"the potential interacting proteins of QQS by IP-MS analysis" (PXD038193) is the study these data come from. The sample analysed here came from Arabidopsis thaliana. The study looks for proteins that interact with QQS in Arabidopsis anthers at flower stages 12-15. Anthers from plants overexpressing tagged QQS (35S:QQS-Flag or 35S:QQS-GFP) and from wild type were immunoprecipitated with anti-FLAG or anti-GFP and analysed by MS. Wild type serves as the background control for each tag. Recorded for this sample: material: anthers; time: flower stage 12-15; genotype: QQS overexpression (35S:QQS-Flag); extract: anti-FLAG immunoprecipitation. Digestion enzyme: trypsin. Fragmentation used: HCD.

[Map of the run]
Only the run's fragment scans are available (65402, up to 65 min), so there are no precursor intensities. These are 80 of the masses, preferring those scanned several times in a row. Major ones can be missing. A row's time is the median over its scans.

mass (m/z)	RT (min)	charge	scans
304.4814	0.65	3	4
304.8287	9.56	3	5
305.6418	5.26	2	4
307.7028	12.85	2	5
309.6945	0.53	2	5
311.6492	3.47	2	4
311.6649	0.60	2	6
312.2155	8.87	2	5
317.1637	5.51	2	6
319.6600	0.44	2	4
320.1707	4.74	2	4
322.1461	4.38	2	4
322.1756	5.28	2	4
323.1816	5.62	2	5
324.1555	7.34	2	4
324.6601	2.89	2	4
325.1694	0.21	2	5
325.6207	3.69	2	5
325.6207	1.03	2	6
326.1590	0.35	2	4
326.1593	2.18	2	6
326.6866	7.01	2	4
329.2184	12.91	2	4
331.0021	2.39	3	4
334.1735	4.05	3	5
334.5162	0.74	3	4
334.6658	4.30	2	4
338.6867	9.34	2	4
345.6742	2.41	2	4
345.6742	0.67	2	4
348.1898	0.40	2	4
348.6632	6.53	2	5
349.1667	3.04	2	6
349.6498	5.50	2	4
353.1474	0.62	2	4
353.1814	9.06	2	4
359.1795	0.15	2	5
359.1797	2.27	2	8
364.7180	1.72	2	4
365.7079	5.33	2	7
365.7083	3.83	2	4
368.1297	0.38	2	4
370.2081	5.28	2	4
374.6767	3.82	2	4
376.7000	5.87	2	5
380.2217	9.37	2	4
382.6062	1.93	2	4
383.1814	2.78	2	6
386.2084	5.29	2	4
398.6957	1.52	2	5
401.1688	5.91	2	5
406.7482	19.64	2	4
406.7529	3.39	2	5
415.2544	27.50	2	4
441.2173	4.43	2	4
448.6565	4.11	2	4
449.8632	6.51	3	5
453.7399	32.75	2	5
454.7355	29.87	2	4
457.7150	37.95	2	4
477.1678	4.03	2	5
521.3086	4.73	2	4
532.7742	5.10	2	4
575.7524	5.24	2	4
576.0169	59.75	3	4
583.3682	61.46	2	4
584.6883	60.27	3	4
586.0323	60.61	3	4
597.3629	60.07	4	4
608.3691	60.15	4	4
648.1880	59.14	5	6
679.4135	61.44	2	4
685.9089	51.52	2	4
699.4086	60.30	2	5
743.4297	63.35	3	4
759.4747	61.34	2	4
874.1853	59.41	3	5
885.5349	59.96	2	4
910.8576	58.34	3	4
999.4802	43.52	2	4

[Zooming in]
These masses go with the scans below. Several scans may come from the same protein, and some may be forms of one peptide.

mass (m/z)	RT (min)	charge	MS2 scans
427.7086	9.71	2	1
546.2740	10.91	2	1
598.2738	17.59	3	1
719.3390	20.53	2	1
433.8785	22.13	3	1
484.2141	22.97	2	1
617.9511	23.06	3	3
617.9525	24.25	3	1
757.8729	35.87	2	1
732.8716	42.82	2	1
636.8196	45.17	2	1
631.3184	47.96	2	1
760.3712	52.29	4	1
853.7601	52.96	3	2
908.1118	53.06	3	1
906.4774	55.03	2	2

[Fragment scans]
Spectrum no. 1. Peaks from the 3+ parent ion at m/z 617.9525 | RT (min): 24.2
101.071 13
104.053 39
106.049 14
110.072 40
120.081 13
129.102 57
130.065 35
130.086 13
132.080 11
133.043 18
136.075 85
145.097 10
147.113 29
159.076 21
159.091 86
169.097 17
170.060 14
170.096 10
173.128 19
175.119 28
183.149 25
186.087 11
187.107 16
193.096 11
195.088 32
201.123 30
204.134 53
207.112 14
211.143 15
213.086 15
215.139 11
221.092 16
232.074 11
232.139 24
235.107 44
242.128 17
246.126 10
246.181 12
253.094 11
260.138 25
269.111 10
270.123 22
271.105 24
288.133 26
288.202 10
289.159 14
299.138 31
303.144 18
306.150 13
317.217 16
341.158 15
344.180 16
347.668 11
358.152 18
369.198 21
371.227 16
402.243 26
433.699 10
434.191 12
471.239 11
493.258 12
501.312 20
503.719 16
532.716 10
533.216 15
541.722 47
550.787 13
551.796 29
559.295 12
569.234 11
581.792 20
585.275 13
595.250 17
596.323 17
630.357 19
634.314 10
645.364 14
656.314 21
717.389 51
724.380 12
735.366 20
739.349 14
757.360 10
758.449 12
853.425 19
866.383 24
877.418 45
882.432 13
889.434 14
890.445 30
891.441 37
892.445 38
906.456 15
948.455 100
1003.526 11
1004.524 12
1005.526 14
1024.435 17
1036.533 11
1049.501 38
Marked peaks: 147.113 y1 +K | 289.159 y4^2 +E(cam)MI | 866.383 y6 +C(cam)E | 433.699 y6^2 | 1024.435 y8 +GT | 195.088 b2 +GH | 358.152 b3 +Y | 471.239 b4 +L | 585.275 b5 +N | 656.314 b6 +A | 757.360 b7 +T | 129.102 y1-18 | 130.086 y1-17 | 559.295 y4-18 | 503.719 y8-18^2 | 739.349 b7-18 | 104.053 imm. M | 110.072 imm. H | 133.043 imm. C(cam) | 136.075 imm. Y
Suggested sequence: GHYLNATAGTC(cam)EE(cam)MIK (prob. 25%); else GHYLNATAGTC(cam)EEM(cam)IK (prob. 15%); else GHYLNATAGTC(cam)EEM(cam)LK (prob. 15%); else GHYLNATAGTC(cam)E(cam)EMIK (prob. 10%)

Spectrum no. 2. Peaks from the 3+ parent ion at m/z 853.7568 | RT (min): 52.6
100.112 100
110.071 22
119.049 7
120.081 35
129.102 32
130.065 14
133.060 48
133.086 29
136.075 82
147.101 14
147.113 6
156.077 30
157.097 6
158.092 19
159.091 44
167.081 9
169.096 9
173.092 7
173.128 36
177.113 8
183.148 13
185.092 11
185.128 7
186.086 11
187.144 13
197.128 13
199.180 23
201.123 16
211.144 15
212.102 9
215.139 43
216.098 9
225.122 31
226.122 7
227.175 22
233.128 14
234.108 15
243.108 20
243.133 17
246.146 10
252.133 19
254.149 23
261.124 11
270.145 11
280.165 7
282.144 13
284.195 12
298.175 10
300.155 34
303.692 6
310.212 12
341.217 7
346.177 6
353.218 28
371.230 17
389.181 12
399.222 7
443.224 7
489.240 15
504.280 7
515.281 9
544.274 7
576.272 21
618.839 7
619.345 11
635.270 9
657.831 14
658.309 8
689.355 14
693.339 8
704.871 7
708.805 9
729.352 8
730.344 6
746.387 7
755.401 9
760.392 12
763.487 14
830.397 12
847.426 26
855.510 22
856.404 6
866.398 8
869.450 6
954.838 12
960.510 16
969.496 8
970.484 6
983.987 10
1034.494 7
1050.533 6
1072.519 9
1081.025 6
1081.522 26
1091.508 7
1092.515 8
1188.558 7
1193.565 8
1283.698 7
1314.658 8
Marked peaks: 156.077 y1 +H | 243.108 y2 +S | 443.224 y4 +SL | 544.274 y5 +T | 658.309 y6 +N | 729.352 y7 +A | 830.397 y8 +T | 489.240 y9^2 +F | 1034.494 y10 +G | 1091.508 y11 +G | 1081.025 y20^2 | 243.133 b2 +EL | 300.155 b3 +G | 399.222 b4 +V | 1072.519 y20-17^2 | 225.122 b2-18 | 282.144 b3-18 | 215.139 a2 | 371.230 a4 | 216.098 internal TGG | 254.149 internal GVP | 310.212 internal VPI | 693.339 internal PIVMHD | 110.071 imm. H | 120.081 imm. F | 136.075 imm. Y | 1092.515 y11 M+1
Suggested sequence: ELGVPIVMHDYLTGGFTANTSLSH (prob. 99%)

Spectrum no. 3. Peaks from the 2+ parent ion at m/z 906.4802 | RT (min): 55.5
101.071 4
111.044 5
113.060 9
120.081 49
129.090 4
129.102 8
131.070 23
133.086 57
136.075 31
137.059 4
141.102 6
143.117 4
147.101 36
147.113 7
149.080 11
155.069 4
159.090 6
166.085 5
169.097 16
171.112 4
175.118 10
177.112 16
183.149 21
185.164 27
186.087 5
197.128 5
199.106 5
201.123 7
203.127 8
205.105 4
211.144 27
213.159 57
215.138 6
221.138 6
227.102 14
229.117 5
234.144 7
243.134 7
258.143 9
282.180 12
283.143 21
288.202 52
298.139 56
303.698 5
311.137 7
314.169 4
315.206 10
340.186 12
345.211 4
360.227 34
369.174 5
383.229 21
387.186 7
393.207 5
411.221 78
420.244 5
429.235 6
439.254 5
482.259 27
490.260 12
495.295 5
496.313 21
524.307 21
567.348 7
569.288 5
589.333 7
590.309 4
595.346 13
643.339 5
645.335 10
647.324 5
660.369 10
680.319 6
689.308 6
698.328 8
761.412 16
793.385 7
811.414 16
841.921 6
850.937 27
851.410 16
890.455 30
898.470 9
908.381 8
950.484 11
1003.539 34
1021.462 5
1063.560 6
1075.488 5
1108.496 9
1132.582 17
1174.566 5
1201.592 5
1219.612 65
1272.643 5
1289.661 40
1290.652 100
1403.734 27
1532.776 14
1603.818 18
Marked peaks: 147.113 y1 +K | 647.324 y5 | 851.410 y7 +GF | 950.484 y8 +V | 1063.560 y9 +I | 1289.661 y11 +PE | 645.335 y11^2 | 213.159 b2 +LV | 360.227 b3 +F | 129.102 y1-18 | 258.143 y2-18 | 387.186 y3-18 | 1272.643 y11-17 | 185.164 a2 | 340.186 internal PEI | 439.254 internal PEIV | 120.081 imm. F | 136.075 imm. Y
Suggested sequence: LVFYPEIVGFIEEEK (prob. 99%)

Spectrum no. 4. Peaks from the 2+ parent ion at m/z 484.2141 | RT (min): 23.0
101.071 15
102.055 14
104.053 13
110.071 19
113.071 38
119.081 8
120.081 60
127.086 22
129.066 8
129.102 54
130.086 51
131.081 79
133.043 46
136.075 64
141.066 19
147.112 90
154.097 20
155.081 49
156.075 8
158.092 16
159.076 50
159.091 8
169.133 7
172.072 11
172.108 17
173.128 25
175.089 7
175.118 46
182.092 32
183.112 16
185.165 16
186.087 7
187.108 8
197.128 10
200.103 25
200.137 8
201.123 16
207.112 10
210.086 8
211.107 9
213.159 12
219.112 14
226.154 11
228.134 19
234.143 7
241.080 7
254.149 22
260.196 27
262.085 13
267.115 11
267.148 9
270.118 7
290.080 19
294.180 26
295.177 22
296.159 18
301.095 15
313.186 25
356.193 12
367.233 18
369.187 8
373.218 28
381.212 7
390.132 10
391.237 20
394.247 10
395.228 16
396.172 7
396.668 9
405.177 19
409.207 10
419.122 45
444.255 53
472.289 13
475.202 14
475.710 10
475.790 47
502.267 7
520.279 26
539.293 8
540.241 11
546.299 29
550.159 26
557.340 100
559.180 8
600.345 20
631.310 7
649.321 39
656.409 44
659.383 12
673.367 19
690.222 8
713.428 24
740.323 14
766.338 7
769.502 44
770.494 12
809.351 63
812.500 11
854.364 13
Marked peaks: 147.112 y1 +K | 260.196 y2 +I | 391.237 y3 +M | 520.279 y4 +E | 649.321 y5 +E | 809.351 y6 +C(cam) | 405.177 y6^2 | 159.076 b2 +GT | 129.102 y1-18 | 130.086 y1-17 | 502.267 y4-18 | 631.310 y5-18 | 396.172 y6-18^2 | 396.668 y6-17^2 | 141.066 b2-18 | 301.095 b3-18 | 559.180 b5-18 | 690.222 b6-18 | 131.081 a2 | 390.132 internal EEM | 419.122 internal C(cam)EE | 550.159 internal C(cam)EEM | 102.055 imm. E | 104.053 imm. M | 133.043 imm. C(cam)
Suggested sequence: GTC(cam)EEMIK (prob. 50%); else GTC(cam)EEMLK (prob. 50%)

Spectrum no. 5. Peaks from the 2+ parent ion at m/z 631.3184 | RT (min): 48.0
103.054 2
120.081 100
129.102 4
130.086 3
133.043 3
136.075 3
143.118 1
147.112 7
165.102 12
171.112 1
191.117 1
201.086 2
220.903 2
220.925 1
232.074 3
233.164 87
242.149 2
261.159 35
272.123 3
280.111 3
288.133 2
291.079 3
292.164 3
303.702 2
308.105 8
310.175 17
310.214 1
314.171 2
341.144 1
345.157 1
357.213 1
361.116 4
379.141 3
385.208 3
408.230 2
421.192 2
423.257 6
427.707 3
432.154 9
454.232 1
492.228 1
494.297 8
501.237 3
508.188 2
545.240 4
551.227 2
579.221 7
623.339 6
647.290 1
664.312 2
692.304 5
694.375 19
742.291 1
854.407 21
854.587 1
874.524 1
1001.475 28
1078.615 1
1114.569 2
Marked peaks: 147.112 y1 +K | 310.175 y2 +Y | 423.257 y3 +I | 494.297 y4 +A | 623.339 y5 +E | 694.375 y6 +A | 854.407 y7 +C(cam) | 427.707 y7^2 | 1001.475 y8 +F | 501.237 y8^2 | 261.159 b2 +FL | 408.230 b3 +F | 129.102 y1-18 | 130.086 y1-17 | 292.164 y2-18 | 233.164 a2 | 201.086 internal AE | 232.074 internal C(cam)A | 272.123 internal AEA | 280.111 internal FC(cam)-28 | 308.105 internal FC(cam) | 314.171 internal EAI | 361.116 internal C(cam)AE | 379.141 internal FC(cam)A | 385.208 internal AEAI | 421.192 internal LFC(cam) | 432.154 internal C(cam)AEA | 492.228 internal LFC(cam)A | 508.188 internal FC(cam)AE | 120.081 imm. F | 133.043 imm. C(cam) | 136.075 imm. Y
Suggested sequence: FLFC(cam)AEAIYK (prob. 99%)

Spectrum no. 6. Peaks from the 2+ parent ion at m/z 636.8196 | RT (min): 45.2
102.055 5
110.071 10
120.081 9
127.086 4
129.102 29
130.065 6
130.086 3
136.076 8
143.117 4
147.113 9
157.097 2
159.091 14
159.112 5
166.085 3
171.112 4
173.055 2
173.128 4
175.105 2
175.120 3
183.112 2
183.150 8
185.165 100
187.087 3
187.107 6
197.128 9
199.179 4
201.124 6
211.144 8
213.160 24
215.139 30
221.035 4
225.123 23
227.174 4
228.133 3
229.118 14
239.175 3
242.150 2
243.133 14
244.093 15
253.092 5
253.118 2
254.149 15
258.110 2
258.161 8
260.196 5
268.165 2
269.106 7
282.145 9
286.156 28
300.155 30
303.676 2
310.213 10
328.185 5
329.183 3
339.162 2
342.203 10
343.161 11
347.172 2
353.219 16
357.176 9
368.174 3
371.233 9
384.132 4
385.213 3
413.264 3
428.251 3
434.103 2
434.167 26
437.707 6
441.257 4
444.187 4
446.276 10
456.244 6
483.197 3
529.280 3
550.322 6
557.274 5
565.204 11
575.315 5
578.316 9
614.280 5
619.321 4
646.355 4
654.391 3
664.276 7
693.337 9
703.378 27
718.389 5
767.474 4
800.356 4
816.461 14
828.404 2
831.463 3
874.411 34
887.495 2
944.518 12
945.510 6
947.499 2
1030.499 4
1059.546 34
Relative to scan 2, the neutral mass is about 1286.62 Da lighter. Recurring here: that scan's b2 and b3. Moved by the same mass, divided by the ion's charge: that scan's y20^2 to 437.707 (y7^2 here).
Marked peaks: 434.167 y3 +HDY | 565.204 y4 +M | 664.276 y5 +V | 874.411 y7 +PI | 437.707 y7^2 | 1030.499 y9 +GV | 243.133 b2 +EL | 300.155 b3 +G | 225.123 b2-18 | 282.145 b3-18 | 102.055 a1 | 215.139 a2 | 254.149 internal GVP | 310.213 internal VPI | 368.174 internal VMH | 384.132 internal MHD | 483.197 internal VMHD | 693.337 internal PIVMHD | 110.071 imm. H | 136.076 imm. Y
Suggested sequence: ELGVPIVMHDY (prob. 99%)

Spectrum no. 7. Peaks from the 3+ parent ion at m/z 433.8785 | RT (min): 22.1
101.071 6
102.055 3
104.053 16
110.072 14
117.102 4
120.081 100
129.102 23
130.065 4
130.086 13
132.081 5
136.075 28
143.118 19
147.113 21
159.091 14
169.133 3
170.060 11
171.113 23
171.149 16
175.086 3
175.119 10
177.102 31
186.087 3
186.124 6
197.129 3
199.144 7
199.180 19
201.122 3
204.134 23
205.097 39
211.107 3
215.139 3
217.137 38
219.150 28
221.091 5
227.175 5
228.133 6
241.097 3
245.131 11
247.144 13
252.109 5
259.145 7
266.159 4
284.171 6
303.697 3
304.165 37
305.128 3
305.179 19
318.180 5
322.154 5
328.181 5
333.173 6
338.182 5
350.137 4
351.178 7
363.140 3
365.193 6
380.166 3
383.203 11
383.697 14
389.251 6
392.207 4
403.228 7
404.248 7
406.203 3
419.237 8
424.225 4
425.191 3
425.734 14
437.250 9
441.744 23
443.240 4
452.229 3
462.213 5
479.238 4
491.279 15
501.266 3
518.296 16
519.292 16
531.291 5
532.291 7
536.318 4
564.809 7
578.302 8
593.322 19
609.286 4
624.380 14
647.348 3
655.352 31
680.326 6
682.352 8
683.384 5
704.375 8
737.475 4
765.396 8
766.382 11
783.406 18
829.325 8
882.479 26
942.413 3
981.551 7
Marked peaks: 147.113 y1 +K | 284.171 y2 +H | 829.325 y7 | 942.413 y8 +L | 227.175 b2 +LI | 129.102 y1-18 | 130.086 y1-17 | 266.159 y2-18 | 452.229 y4-18 | 199.180 a2 | 102.055 imm. E | 104.053 imm. M | 110.072 imm. H
Suggested sequence: LIMLDEDGEHK (prob. 90%)

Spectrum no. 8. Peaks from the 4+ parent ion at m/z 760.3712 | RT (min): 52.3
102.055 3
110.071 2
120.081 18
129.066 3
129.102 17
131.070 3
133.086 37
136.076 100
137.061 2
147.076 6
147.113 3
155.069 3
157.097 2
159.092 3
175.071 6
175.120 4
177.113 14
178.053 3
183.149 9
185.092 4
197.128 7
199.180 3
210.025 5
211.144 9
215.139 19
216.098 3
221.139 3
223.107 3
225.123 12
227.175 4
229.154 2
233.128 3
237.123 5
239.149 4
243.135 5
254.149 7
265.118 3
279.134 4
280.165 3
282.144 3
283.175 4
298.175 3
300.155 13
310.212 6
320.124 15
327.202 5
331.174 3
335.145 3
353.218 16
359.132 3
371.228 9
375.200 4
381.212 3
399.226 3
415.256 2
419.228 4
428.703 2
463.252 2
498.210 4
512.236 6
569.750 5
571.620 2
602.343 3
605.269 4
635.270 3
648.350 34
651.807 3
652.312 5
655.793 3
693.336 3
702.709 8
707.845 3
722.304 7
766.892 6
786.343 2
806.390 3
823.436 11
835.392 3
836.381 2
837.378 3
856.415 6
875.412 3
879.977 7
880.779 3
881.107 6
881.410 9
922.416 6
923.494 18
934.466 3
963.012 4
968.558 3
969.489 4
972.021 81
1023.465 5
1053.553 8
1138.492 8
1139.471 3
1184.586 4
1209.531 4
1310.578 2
Relative to scan 2, the neutral mass is about 479.21 Da heavier. Recurring here: scan 2's b2, b3 and b4. Moved by the same mass: that scan's y1 to 635.270 (y4 here), y2 to 722.304 (y5 here), y4 to 922.416 (y7 here), y5 to 1023.465 (y8 here).
Marked peaks: 175.120 y1 +R | 335.145 y2 +C(cam) | 498.210 y3 +Y | 635.270 y4 +H | 722.304 y5 +S | 835.392 y6 +L | 279.134 y6^3 | 922.416 y7 +S | 1023.465 y8 +T | 512.236 y8^2 | 836.381 y15^2 | 243.135 b2 +EL | 300.155 b3 +G | 399.226 b4 +V | 225.123 b2-18 | 282.144 b3-18 | 381.212 b4-18 | 856.415 b16-18^2 | 102.055 a1 | 215.139 a2 | 371.228 a4 | 216.098 internal TGG | 254.149 internal GVP | 310.212 internal VPI | 693.336 internal PIVMHD | 110.071 imm. H | 120.081 imm. F | 136.076 imm. Y
Suggested sequence: ELGVPIVMHDYLTGGFTANTSLSHYC(cam)R (prob. 90%)

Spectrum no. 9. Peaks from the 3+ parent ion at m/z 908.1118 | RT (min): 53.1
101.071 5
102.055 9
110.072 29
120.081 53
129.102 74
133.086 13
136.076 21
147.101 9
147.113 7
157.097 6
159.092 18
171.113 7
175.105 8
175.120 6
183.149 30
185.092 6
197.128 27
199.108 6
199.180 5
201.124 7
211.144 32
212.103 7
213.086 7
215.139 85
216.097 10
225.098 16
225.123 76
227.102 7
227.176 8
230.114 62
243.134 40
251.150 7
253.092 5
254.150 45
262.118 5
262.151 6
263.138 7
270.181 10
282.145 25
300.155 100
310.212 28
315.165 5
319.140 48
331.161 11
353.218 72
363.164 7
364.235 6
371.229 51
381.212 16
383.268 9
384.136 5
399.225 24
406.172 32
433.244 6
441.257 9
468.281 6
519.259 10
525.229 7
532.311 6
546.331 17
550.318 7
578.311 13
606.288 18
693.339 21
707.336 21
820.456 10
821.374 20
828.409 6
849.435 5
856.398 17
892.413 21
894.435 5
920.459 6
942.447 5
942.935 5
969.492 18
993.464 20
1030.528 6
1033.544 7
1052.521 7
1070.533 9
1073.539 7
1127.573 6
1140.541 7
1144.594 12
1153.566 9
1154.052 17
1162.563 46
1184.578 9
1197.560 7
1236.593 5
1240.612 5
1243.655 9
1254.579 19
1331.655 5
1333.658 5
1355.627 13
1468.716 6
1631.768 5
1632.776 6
Relative to scan 2, this peptide measures about 163.06 Da heavier. Recurring here: scan 2's b2, b3 and b4. Moved by the same mass: that scan's y1 to 319.140 (y2 here), y2 to 406.172 (y3 here), y4 to 606.288 (y5 here), y5 to 707.336 (y6 here), y6 to 821.374 (y7 here).
Marked peaks: 319.140 y2 +HY | 406.172 y3 +S | 519.259 y4 +L | 606.288 y5 +S | 707.336 y6 +T | 821.374 y7 +N | 892.413 y8 +A | 993.464 y9 +T | 1140.541 y10 +F | 1197.560 y11 +G | 1254.579 y12 +G | 1355.627 y13 +T | 1468.716 y14 +L | 1631.768 y15 +Y | 942.447 y17^2 +HD | 1162.563 y21^2 | 1240.612 y23^2 +GV | 243.134 b2 +EL | 300.155 b3 +G | 399.225 b4 +V | 1153.566 y21-18^2 | 1154.052 y21-17^2 | 225.123 b2-18 | 282.145 b3-18 | 381.212 b4-18 | 1073.539 b10-18 | 1236.593 b11-18 | 102.055 a1 | 215.139 a2 | 371.229 a4 | 129.102 internal GV-28 | 157.097 internal GV | 171.113 internal LG | 183.149 internal PI-28 | 197.128 internal VP | 201.124 internal SL | 211.144 internal PI | 216.097 internal NT | 225.098 internal SH | 253.092 internal HD | 254.150 internal GVP | 262.118 internal GGF | 270.181 internal LGV | 310.212 internal VPI | 384.136 internal MHD | 441.257 internal PIVM | 578.311 internal PIVMH | 693.339 internal PIVMHD | 110.072 imm. H | 120.081 imm. F | 136.076 imm. Y | 1632.776 y15 M+1
Suggested sequence: ELGVPIVMHDYLTGGFTANTSLSHY (prob. 99%)

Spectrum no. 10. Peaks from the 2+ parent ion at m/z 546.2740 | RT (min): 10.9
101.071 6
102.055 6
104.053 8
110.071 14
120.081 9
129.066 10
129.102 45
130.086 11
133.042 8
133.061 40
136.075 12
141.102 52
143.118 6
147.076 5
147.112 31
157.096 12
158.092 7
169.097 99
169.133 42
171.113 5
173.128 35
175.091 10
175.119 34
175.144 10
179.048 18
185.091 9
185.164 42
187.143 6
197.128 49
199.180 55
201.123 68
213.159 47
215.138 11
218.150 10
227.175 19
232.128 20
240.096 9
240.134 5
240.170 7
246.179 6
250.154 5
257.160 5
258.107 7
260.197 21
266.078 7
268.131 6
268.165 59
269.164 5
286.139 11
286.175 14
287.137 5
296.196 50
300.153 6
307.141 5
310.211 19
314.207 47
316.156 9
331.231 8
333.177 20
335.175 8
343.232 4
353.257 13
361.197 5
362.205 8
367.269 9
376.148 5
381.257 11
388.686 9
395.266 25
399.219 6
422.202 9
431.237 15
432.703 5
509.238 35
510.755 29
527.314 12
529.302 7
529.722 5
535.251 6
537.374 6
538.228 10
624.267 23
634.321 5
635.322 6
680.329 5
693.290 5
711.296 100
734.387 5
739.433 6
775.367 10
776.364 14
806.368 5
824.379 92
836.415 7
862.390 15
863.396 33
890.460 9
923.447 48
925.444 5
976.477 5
Marked peaks: 147.112 y1 +K | 260.197 y2 +L | 535.251 y4 +DC(cam) | 268.131 y4^2 | 258.107 b2 +QE | 129.102 y1-18 | 130.086 y1-17 | 240.096 b2-18 | 101.071 a1 | 102.055 imm. E | 133.042 imm. C(cam)
Suggested sequence: QELVSDC(cam)LK (prob. 30%)

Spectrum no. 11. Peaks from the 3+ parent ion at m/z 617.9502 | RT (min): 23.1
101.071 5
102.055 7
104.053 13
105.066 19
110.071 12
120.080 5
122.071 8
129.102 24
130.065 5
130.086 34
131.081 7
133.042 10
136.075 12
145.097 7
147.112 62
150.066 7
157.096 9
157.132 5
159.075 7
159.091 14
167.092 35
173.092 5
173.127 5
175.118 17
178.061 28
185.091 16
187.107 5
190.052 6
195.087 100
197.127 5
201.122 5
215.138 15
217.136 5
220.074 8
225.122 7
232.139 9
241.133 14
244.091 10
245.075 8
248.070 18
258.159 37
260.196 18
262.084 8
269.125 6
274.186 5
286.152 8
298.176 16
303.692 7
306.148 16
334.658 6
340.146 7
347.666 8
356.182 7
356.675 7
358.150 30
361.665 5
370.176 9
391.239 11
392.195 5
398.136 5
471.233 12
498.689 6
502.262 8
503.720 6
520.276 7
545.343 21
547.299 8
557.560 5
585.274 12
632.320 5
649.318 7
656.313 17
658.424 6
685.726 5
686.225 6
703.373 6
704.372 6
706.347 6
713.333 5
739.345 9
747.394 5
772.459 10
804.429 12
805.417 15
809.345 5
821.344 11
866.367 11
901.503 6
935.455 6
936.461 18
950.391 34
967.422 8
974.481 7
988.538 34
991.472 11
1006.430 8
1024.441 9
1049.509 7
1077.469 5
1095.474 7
Marked peaks: 147.112 y1 +K | 260.196 y2 +I | 391.239 y3 +M | 520.276 y4 +E | 706.347 y5 +E(cam) | 866.367 y6 +C(cam) | 967.422 y7 +T | 1024.441 y8 +G | 1095.474 y9 +A | 195.087 b2 +GH | 358.150 b3 +Y | 471.233 b4 +L | 585.274 b5 +N | 656.313 b6 +A | 129.102 y1-18 | 130.086 y1-17 | 502.262 y4-18 | 950.391 y7-17 | 1006.430 y8-18 | 503.720 y8-18^2 | 1077.469 y9-18 | 739.345 b7-18 | 370.176 b7-18^2 | 167.092 a2 | 131.081 internal GT-28 | 145.097 internal AT-28 | 159.075 internal GT | 173.092 internal AT | 262.084 internal TC(cam) | 102.055 imm. E | 104.053 imm. M | 110.071 imm. H | 133.042 imm. C(cam) | 136.075 imm. Y
Suggested sequence: GHYLNATAGTC(cam)E(cam)EMIK (prob. 35%); else GHYLNATAGTC(cam)E(cam)EMLK (prob. 35%)

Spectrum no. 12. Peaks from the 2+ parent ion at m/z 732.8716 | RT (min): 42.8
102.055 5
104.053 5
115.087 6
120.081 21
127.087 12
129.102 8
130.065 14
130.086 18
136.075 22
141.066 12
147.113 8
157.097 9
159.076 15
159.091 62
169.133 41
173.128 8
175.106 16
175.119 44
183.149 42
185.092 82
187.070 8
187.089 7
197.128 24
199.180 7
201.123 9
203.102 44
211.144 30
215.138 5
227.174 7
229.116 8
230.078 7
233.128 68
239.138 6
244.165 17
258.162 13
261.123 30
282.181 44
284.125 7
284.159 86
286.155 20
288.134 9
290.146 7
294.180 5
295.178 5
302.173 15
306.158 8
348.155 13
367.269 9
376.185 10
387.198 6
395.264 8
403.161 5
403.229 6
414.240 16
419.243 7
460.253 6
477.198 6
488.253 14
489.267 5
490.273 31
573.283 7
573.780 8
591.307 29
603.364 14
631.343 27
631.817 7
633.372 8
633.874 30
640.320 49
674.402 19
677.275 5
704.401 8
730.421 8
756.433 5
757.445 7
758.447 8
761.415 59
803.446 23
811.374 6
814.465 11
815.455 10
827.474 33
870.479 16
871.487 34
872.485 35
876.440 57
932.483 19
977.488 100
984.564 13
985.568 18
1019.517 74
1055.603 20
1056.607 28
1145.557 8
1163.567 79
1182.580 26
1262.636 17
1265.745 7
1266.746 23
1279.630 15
Marked peaks: 175.119 y1 +R | 290.146 y2 +D | 403.229 y3 +L | 591.307 y5 +TS | 761.415 y7 +GL | 876.440 y8 +D | 977.488 y9 +T | 1163.567 y10 +W | 1262.636 y11 +V | 631.817 y11^2 | 203.102 b2 +TT | 302.173 b3 +V | 488.253 b4 +W | 1145.557 y10-18 | 573.283 y10-18^2 | 573.780 y10-17^2 | 185.092 b2-18 | 284.159 b3-18 | 175.106 a2 | 460.253 a4 | 403.161 internal WTD | 159.091 imm. W
Suggested sequence: TTVWTDGLTSLDR (prob. 99%)

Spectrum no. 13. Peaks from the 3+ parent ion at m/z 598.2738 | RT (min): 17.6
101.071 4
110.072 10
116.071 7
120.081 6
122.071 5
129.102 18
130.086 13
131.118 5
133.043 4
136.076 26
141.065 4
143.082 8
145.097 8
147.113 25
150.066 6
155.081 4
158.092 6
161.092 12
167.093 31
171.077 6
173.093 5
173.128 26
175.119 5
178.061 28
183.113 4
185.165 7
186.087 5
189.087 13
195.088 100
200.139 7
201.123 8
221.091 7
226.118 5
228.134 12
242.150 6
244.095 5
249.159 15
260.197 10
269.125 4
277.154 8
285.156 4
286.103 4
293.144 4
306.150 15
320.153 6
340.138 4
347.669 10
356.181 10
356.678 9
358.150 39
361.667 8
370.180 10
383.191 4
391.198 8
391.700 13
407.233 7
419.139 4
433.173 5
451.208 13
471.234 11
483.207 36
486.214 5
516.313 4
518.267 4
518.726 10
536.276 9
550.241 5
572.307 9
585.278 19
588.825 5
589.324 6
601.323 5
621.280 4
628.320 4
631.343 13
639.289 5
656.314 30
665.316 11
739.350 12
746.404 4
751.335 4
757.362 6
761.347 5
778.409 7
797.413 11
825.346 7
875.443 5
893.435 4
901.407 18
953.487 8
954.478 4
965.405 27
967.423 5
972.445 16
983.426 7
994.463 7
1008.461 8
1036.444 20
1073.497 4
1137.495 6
Marked peaks: 147.113 y1 +K | 260.197 y2 +I | 407.233 y3 +M(ox) | 536.276 y4 +E | 665.316 y5 +E | 825.346 y6 +C(cam) | 965.405 y8 +GT(-h2o) | 483.207 y8^2 | 1036.444 y9 +A | 518.726 y9^2 | 1137.495 y10 +T | 195.088 b2 +GH | 358.150 b3 +Y | 471.234 b4 +L | 585.278 b5 +N | 293.144 b5^2 | 656.314 b6 +A | 757.362 b7 +T | 129.102 y1-18 | 130.086 y1-17 | 518.267 y4-18 | 601.323 y5-64 | 761.347 y6-64 | 901.407 y8-64 | 451.208 y8-64^2 | 972.445 y9-64 | 1073.497 y10-64 | 340.138 b3-18 | 639.289 b6-17 | 739.350 b7-18 | 370.180 b7-18^2 | 167.093 a2 | 628.320 a6 | 141.065 internal GT(-h2o) | 145.097 internal AT-28 | 155.081 internal AT-18 | 158.092 internal NA-28 | 173.093 internal AT | 186.087 internal NA | 200.139 internal LN-28 | 228.134 internal LN | 249.159 internal YL-28 | 277.154 internal YL | 391.198 internal YLN | 110.072 imm. H | 133.043 imm. C(cam) | 136.076 imm. Y
Suggested sequence: GHYLNATAGT(-h2o)C(cam)EEM(ox)IK (prob. 45%); else GHYLNATAGT(-h2o)C(cam)EEM(ox)LK (prob. 45%)

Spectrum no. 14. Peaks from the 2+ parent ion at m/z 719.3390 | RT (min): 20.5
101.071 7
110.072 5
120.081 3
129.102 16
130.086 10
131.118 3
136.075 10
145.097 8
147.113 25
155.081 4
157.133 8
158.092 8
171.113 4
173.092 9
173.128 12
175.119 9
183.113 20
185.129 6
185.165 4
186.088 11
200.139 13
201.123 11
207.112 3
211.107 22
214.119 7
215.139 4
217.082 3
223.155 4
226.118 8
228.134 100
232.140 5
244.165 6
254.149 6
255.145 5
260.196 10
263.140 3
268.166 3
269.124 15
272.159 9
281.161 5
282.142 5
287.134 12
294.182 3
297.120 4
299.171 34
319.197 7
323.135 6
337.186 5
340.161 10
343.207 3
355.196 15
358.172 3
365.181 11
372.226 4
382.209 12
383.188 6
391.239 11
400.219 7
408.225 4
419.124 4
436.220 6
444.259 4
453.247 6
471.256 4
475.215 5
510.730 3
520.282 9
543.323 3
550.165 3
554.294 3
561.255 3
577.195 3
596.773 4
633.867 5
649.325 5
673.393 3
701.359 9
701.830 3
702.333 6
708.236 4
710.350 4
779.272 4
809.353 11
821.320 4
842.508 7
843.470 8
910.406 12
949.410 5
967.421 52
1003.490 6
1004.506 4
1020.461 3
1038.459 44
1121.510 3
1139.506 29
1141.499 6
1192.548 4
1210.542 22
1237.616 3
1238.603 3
Marked peaks: 147.113 y1 +K | 260.196 y2 +I | 391.239 y3 +M | 520.282 y4 +E | 649.325 y5 +E | 809.353 y6 +C(cam) | 910.406 y7 +T | 967.421 y8 +G | 1038.459 y9 +A | 1139.506 y10 +T | 1210.542 y11 +A | 228.134 b2 +LN | 299.171 b3 +A | 400.219 b4 +T | 471.256 b5 +A | 129.102 y1-18 | 130.086 y1-17 | 949.410 y8-18 | 510.730 y9-18^2 | 561.255 y10-18^2 | 596.773 y11-18^2 | 211.107 b2-17 | 281.161 b3-18 | 282.142 b3-17 | 382.209 b4-18 | 383.188 b4-17 | 453.247 b5-18 | 200.139 a2 | 372.226 a4 | 145.097 internal AT-28 | 155.081 internal AT-18 | 158.092 internal NA-28 | 173.092 internal AT | 186.088 internal NA | 269.124 internal NAT-18 | 287.134 internal NAT | 358.172 internal NATA | 419.124 internal C(cam)EE | 550.165 internal C(cam)EEM
Suggested sequence: LNATAGTC(cam)EEMIK (prob. 50%); else LNATAGTC(cam)EEMLK (prob. 50%)

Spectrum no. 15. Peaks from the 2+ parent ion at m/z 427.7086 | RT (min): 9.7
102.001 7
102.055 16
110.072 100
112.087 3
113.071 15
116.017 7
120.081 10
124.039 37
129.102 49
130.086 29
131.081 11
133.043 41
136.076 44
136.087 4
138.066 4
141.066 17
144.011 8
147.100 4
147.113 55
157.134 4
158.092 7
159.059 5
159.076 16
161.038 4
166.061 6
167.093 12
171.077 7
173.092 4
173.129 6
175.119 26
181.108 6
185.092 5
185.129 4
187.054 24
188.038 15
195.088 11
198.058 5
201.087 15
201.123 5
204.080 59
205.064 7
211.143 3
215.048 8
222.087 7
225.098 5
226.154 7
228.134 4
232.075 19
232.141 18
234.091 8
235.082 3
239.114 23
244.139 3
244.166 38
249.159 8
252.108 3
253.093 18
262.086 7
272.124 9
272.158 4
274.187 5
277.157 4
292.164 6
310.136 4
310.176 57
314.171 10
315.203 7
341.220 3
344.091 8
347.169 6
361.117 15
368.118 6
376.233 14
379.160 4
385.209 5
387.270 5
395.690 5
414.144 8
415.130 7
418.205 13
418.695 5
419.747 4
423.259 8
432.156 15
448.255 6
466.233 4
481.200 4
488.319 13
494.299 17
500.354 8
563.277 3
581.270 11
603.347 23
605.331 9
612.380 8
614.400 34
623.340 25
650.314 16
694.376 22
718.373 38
Relative to scan 5, this peptide measures about 407.22 Da lighter. The peaks in common include that scan's y1, y2, y3, y4, y5 and y6.
Marked peaks: 147.113 y1 +K | 310.176 y2 +Y | 423.259 y3 +I | 494.299 y4 +A | 623.340 y5 +E | 694.376 y6 +A | 232.075 b2 +C(cam)A | 361.117 b3 +E | 432.156 b4 +A | 129.102 y1-18 | 130.086 y1-17 | 292.164 y2-18 | 605.331 y5-18 | 414.144 b4-18 | 133.043 a1 | 204.080 a2 | 272.124 internal AEA | 314.171 internal EAI | 385.209 internal AEAI | 102.055 imm. E | 136.076 imm. Y
Suggested sequence: C(cam)AEAIYK (prob. 99%)

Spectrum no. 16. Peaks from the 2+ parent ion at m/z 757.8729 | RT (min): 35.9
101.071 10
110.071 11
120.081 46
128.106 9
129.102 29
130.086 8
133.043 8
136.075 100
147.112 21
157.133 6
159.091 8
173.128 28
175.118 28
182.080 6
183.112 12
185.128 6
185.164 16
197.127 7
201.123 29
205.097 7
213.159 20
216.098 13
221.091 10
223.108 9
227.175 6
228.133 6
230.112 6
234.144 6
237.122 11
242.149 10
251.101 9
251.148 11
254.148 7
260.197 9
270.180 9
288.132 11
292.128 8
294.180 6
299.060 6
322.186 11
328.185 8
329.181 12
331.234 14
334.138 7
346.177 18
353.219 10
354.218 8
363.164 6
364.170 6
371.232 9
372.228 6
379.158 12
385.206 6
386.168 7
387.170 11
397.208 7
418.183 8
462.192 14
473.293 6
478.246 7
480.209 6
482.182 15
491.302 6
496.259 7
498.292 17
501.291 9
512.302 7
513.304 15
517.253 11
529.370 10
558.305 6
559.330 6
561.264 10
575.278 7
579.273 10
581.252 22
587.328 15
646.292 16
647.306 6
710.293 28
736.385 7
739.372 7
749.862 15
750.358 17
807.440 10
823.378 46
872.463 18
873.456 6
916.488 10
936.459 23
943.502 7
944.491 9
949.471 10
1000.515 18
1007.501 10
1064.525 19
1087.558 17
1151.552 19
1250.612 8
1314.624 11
Marked peaks: 175.118 y1 +R | 482.182 y3 +C(cam)M(ox) | 581.252 y4 +V | 710.293 y5 +E | 823.378 y6 +L | 936.459 y7 +I | 1007.501 y8 +A | 1064.525 y9 +G | 1151.552 y10 +S | 1314.624 y11 +Y | 201.123 b2 +VT | 579.273 b6 | 418.183 y3-64 | 517.253 y4-64 | 646.292 y5-64 | 872.463 y7-64 | 943.502 y8-64 | 1087.558 y10-64 | 1250.612 y11-64 | 183.112 b2-18 | 346.177 b3-18 | 561.264 b6-18 | 173.128 a2 | 216.098 internal SGA | 242.149 internal GAI | 329.181 internal SGAI | 379.158 internal YSGA | 133.043 imm. C(cam) | 136.075 imm. Y
Suggested sequence: VTYSGAILEVC(cam)M(ox)R (prob. 99%)

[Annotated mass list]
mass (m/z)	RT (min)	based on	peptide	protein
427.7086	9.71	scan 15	C(cam)AEAIYK	rbcL
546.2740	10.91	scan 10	QELVSDC(cam)LK (only a guess)	Selenoprotein F (A0A178W3Q1), if the peptide is right
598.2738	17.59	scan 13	GHYLNATAGT(-h2o)C(cam)EEM(ox)IK (I or L uncertain)	rbcL (or a close relative)
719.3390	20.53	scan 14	LNATAGTC(cam)EEMIK (I or L uncertain)	rbcL (or a close relative)
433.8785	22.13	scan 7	LIMLDEDGEHK	Selenoprotein F (A0A178W3Q1)
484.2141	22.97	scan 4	GTC(cam)EEMIK (I or L uncertain)	rbcL (or a close relative)
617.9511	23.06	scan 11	GHYLNATAGTC(cam)E(cam)EMIK (only a guess)	rbcL (or a close relative), if the peptide is right
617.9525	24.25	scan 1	GHYLNATAGTC(cam)EE(cam)MIK (only a guess)	rbcL (or a close relative), if the peptide is right
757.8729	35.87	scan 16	VTYSGAILEVC(cam)M(ox)R	Selenoprotein F (A0A178W3Q1)
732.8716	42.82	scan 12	TTVWTDGLTSLDR	rbcL
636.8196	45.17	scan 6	ELGVPIVMHDY	rbcL (or a close relative)
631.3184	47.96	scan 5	FLFC(cam)AEAIYK	rbcL
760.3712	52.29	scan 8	ELGVPIVMHDYLTGGFTANTSLSHYC(cam)R	rbcL
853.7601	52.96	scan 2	ELGVPIVMHDYLTGGFTANTSLSH	rbcL
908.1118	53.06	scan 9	ELGVPIVMHDYLTGGFTANTSLSHY	rbcL
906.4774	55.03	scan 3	LVFYPEIVGFIEEEK	Selenoprotein F (A0A178W3Q1)

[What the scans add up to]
- Scans 2, 4, 5, 6, 8, 9, 12, 13, 14 and 15: 10 peptides of Ribulose bisphosphate carboxylase large chain (rbcL, O03042). These scans cover residues 67-79, 218-227, 237-252 and 259-285 of its 479 residues. 4 of the peptides could also come from a close relative. Scans 1 and 11 may belong here too.
- Scans 3, 7 and 16: 3 peptides of Selenoprotein F (AXX17_At1g05200, A0A178W3Q1). These scans cover residues 80-92, 94-108 and 126-136 of its 163 residues. Scan 10 may belong here too.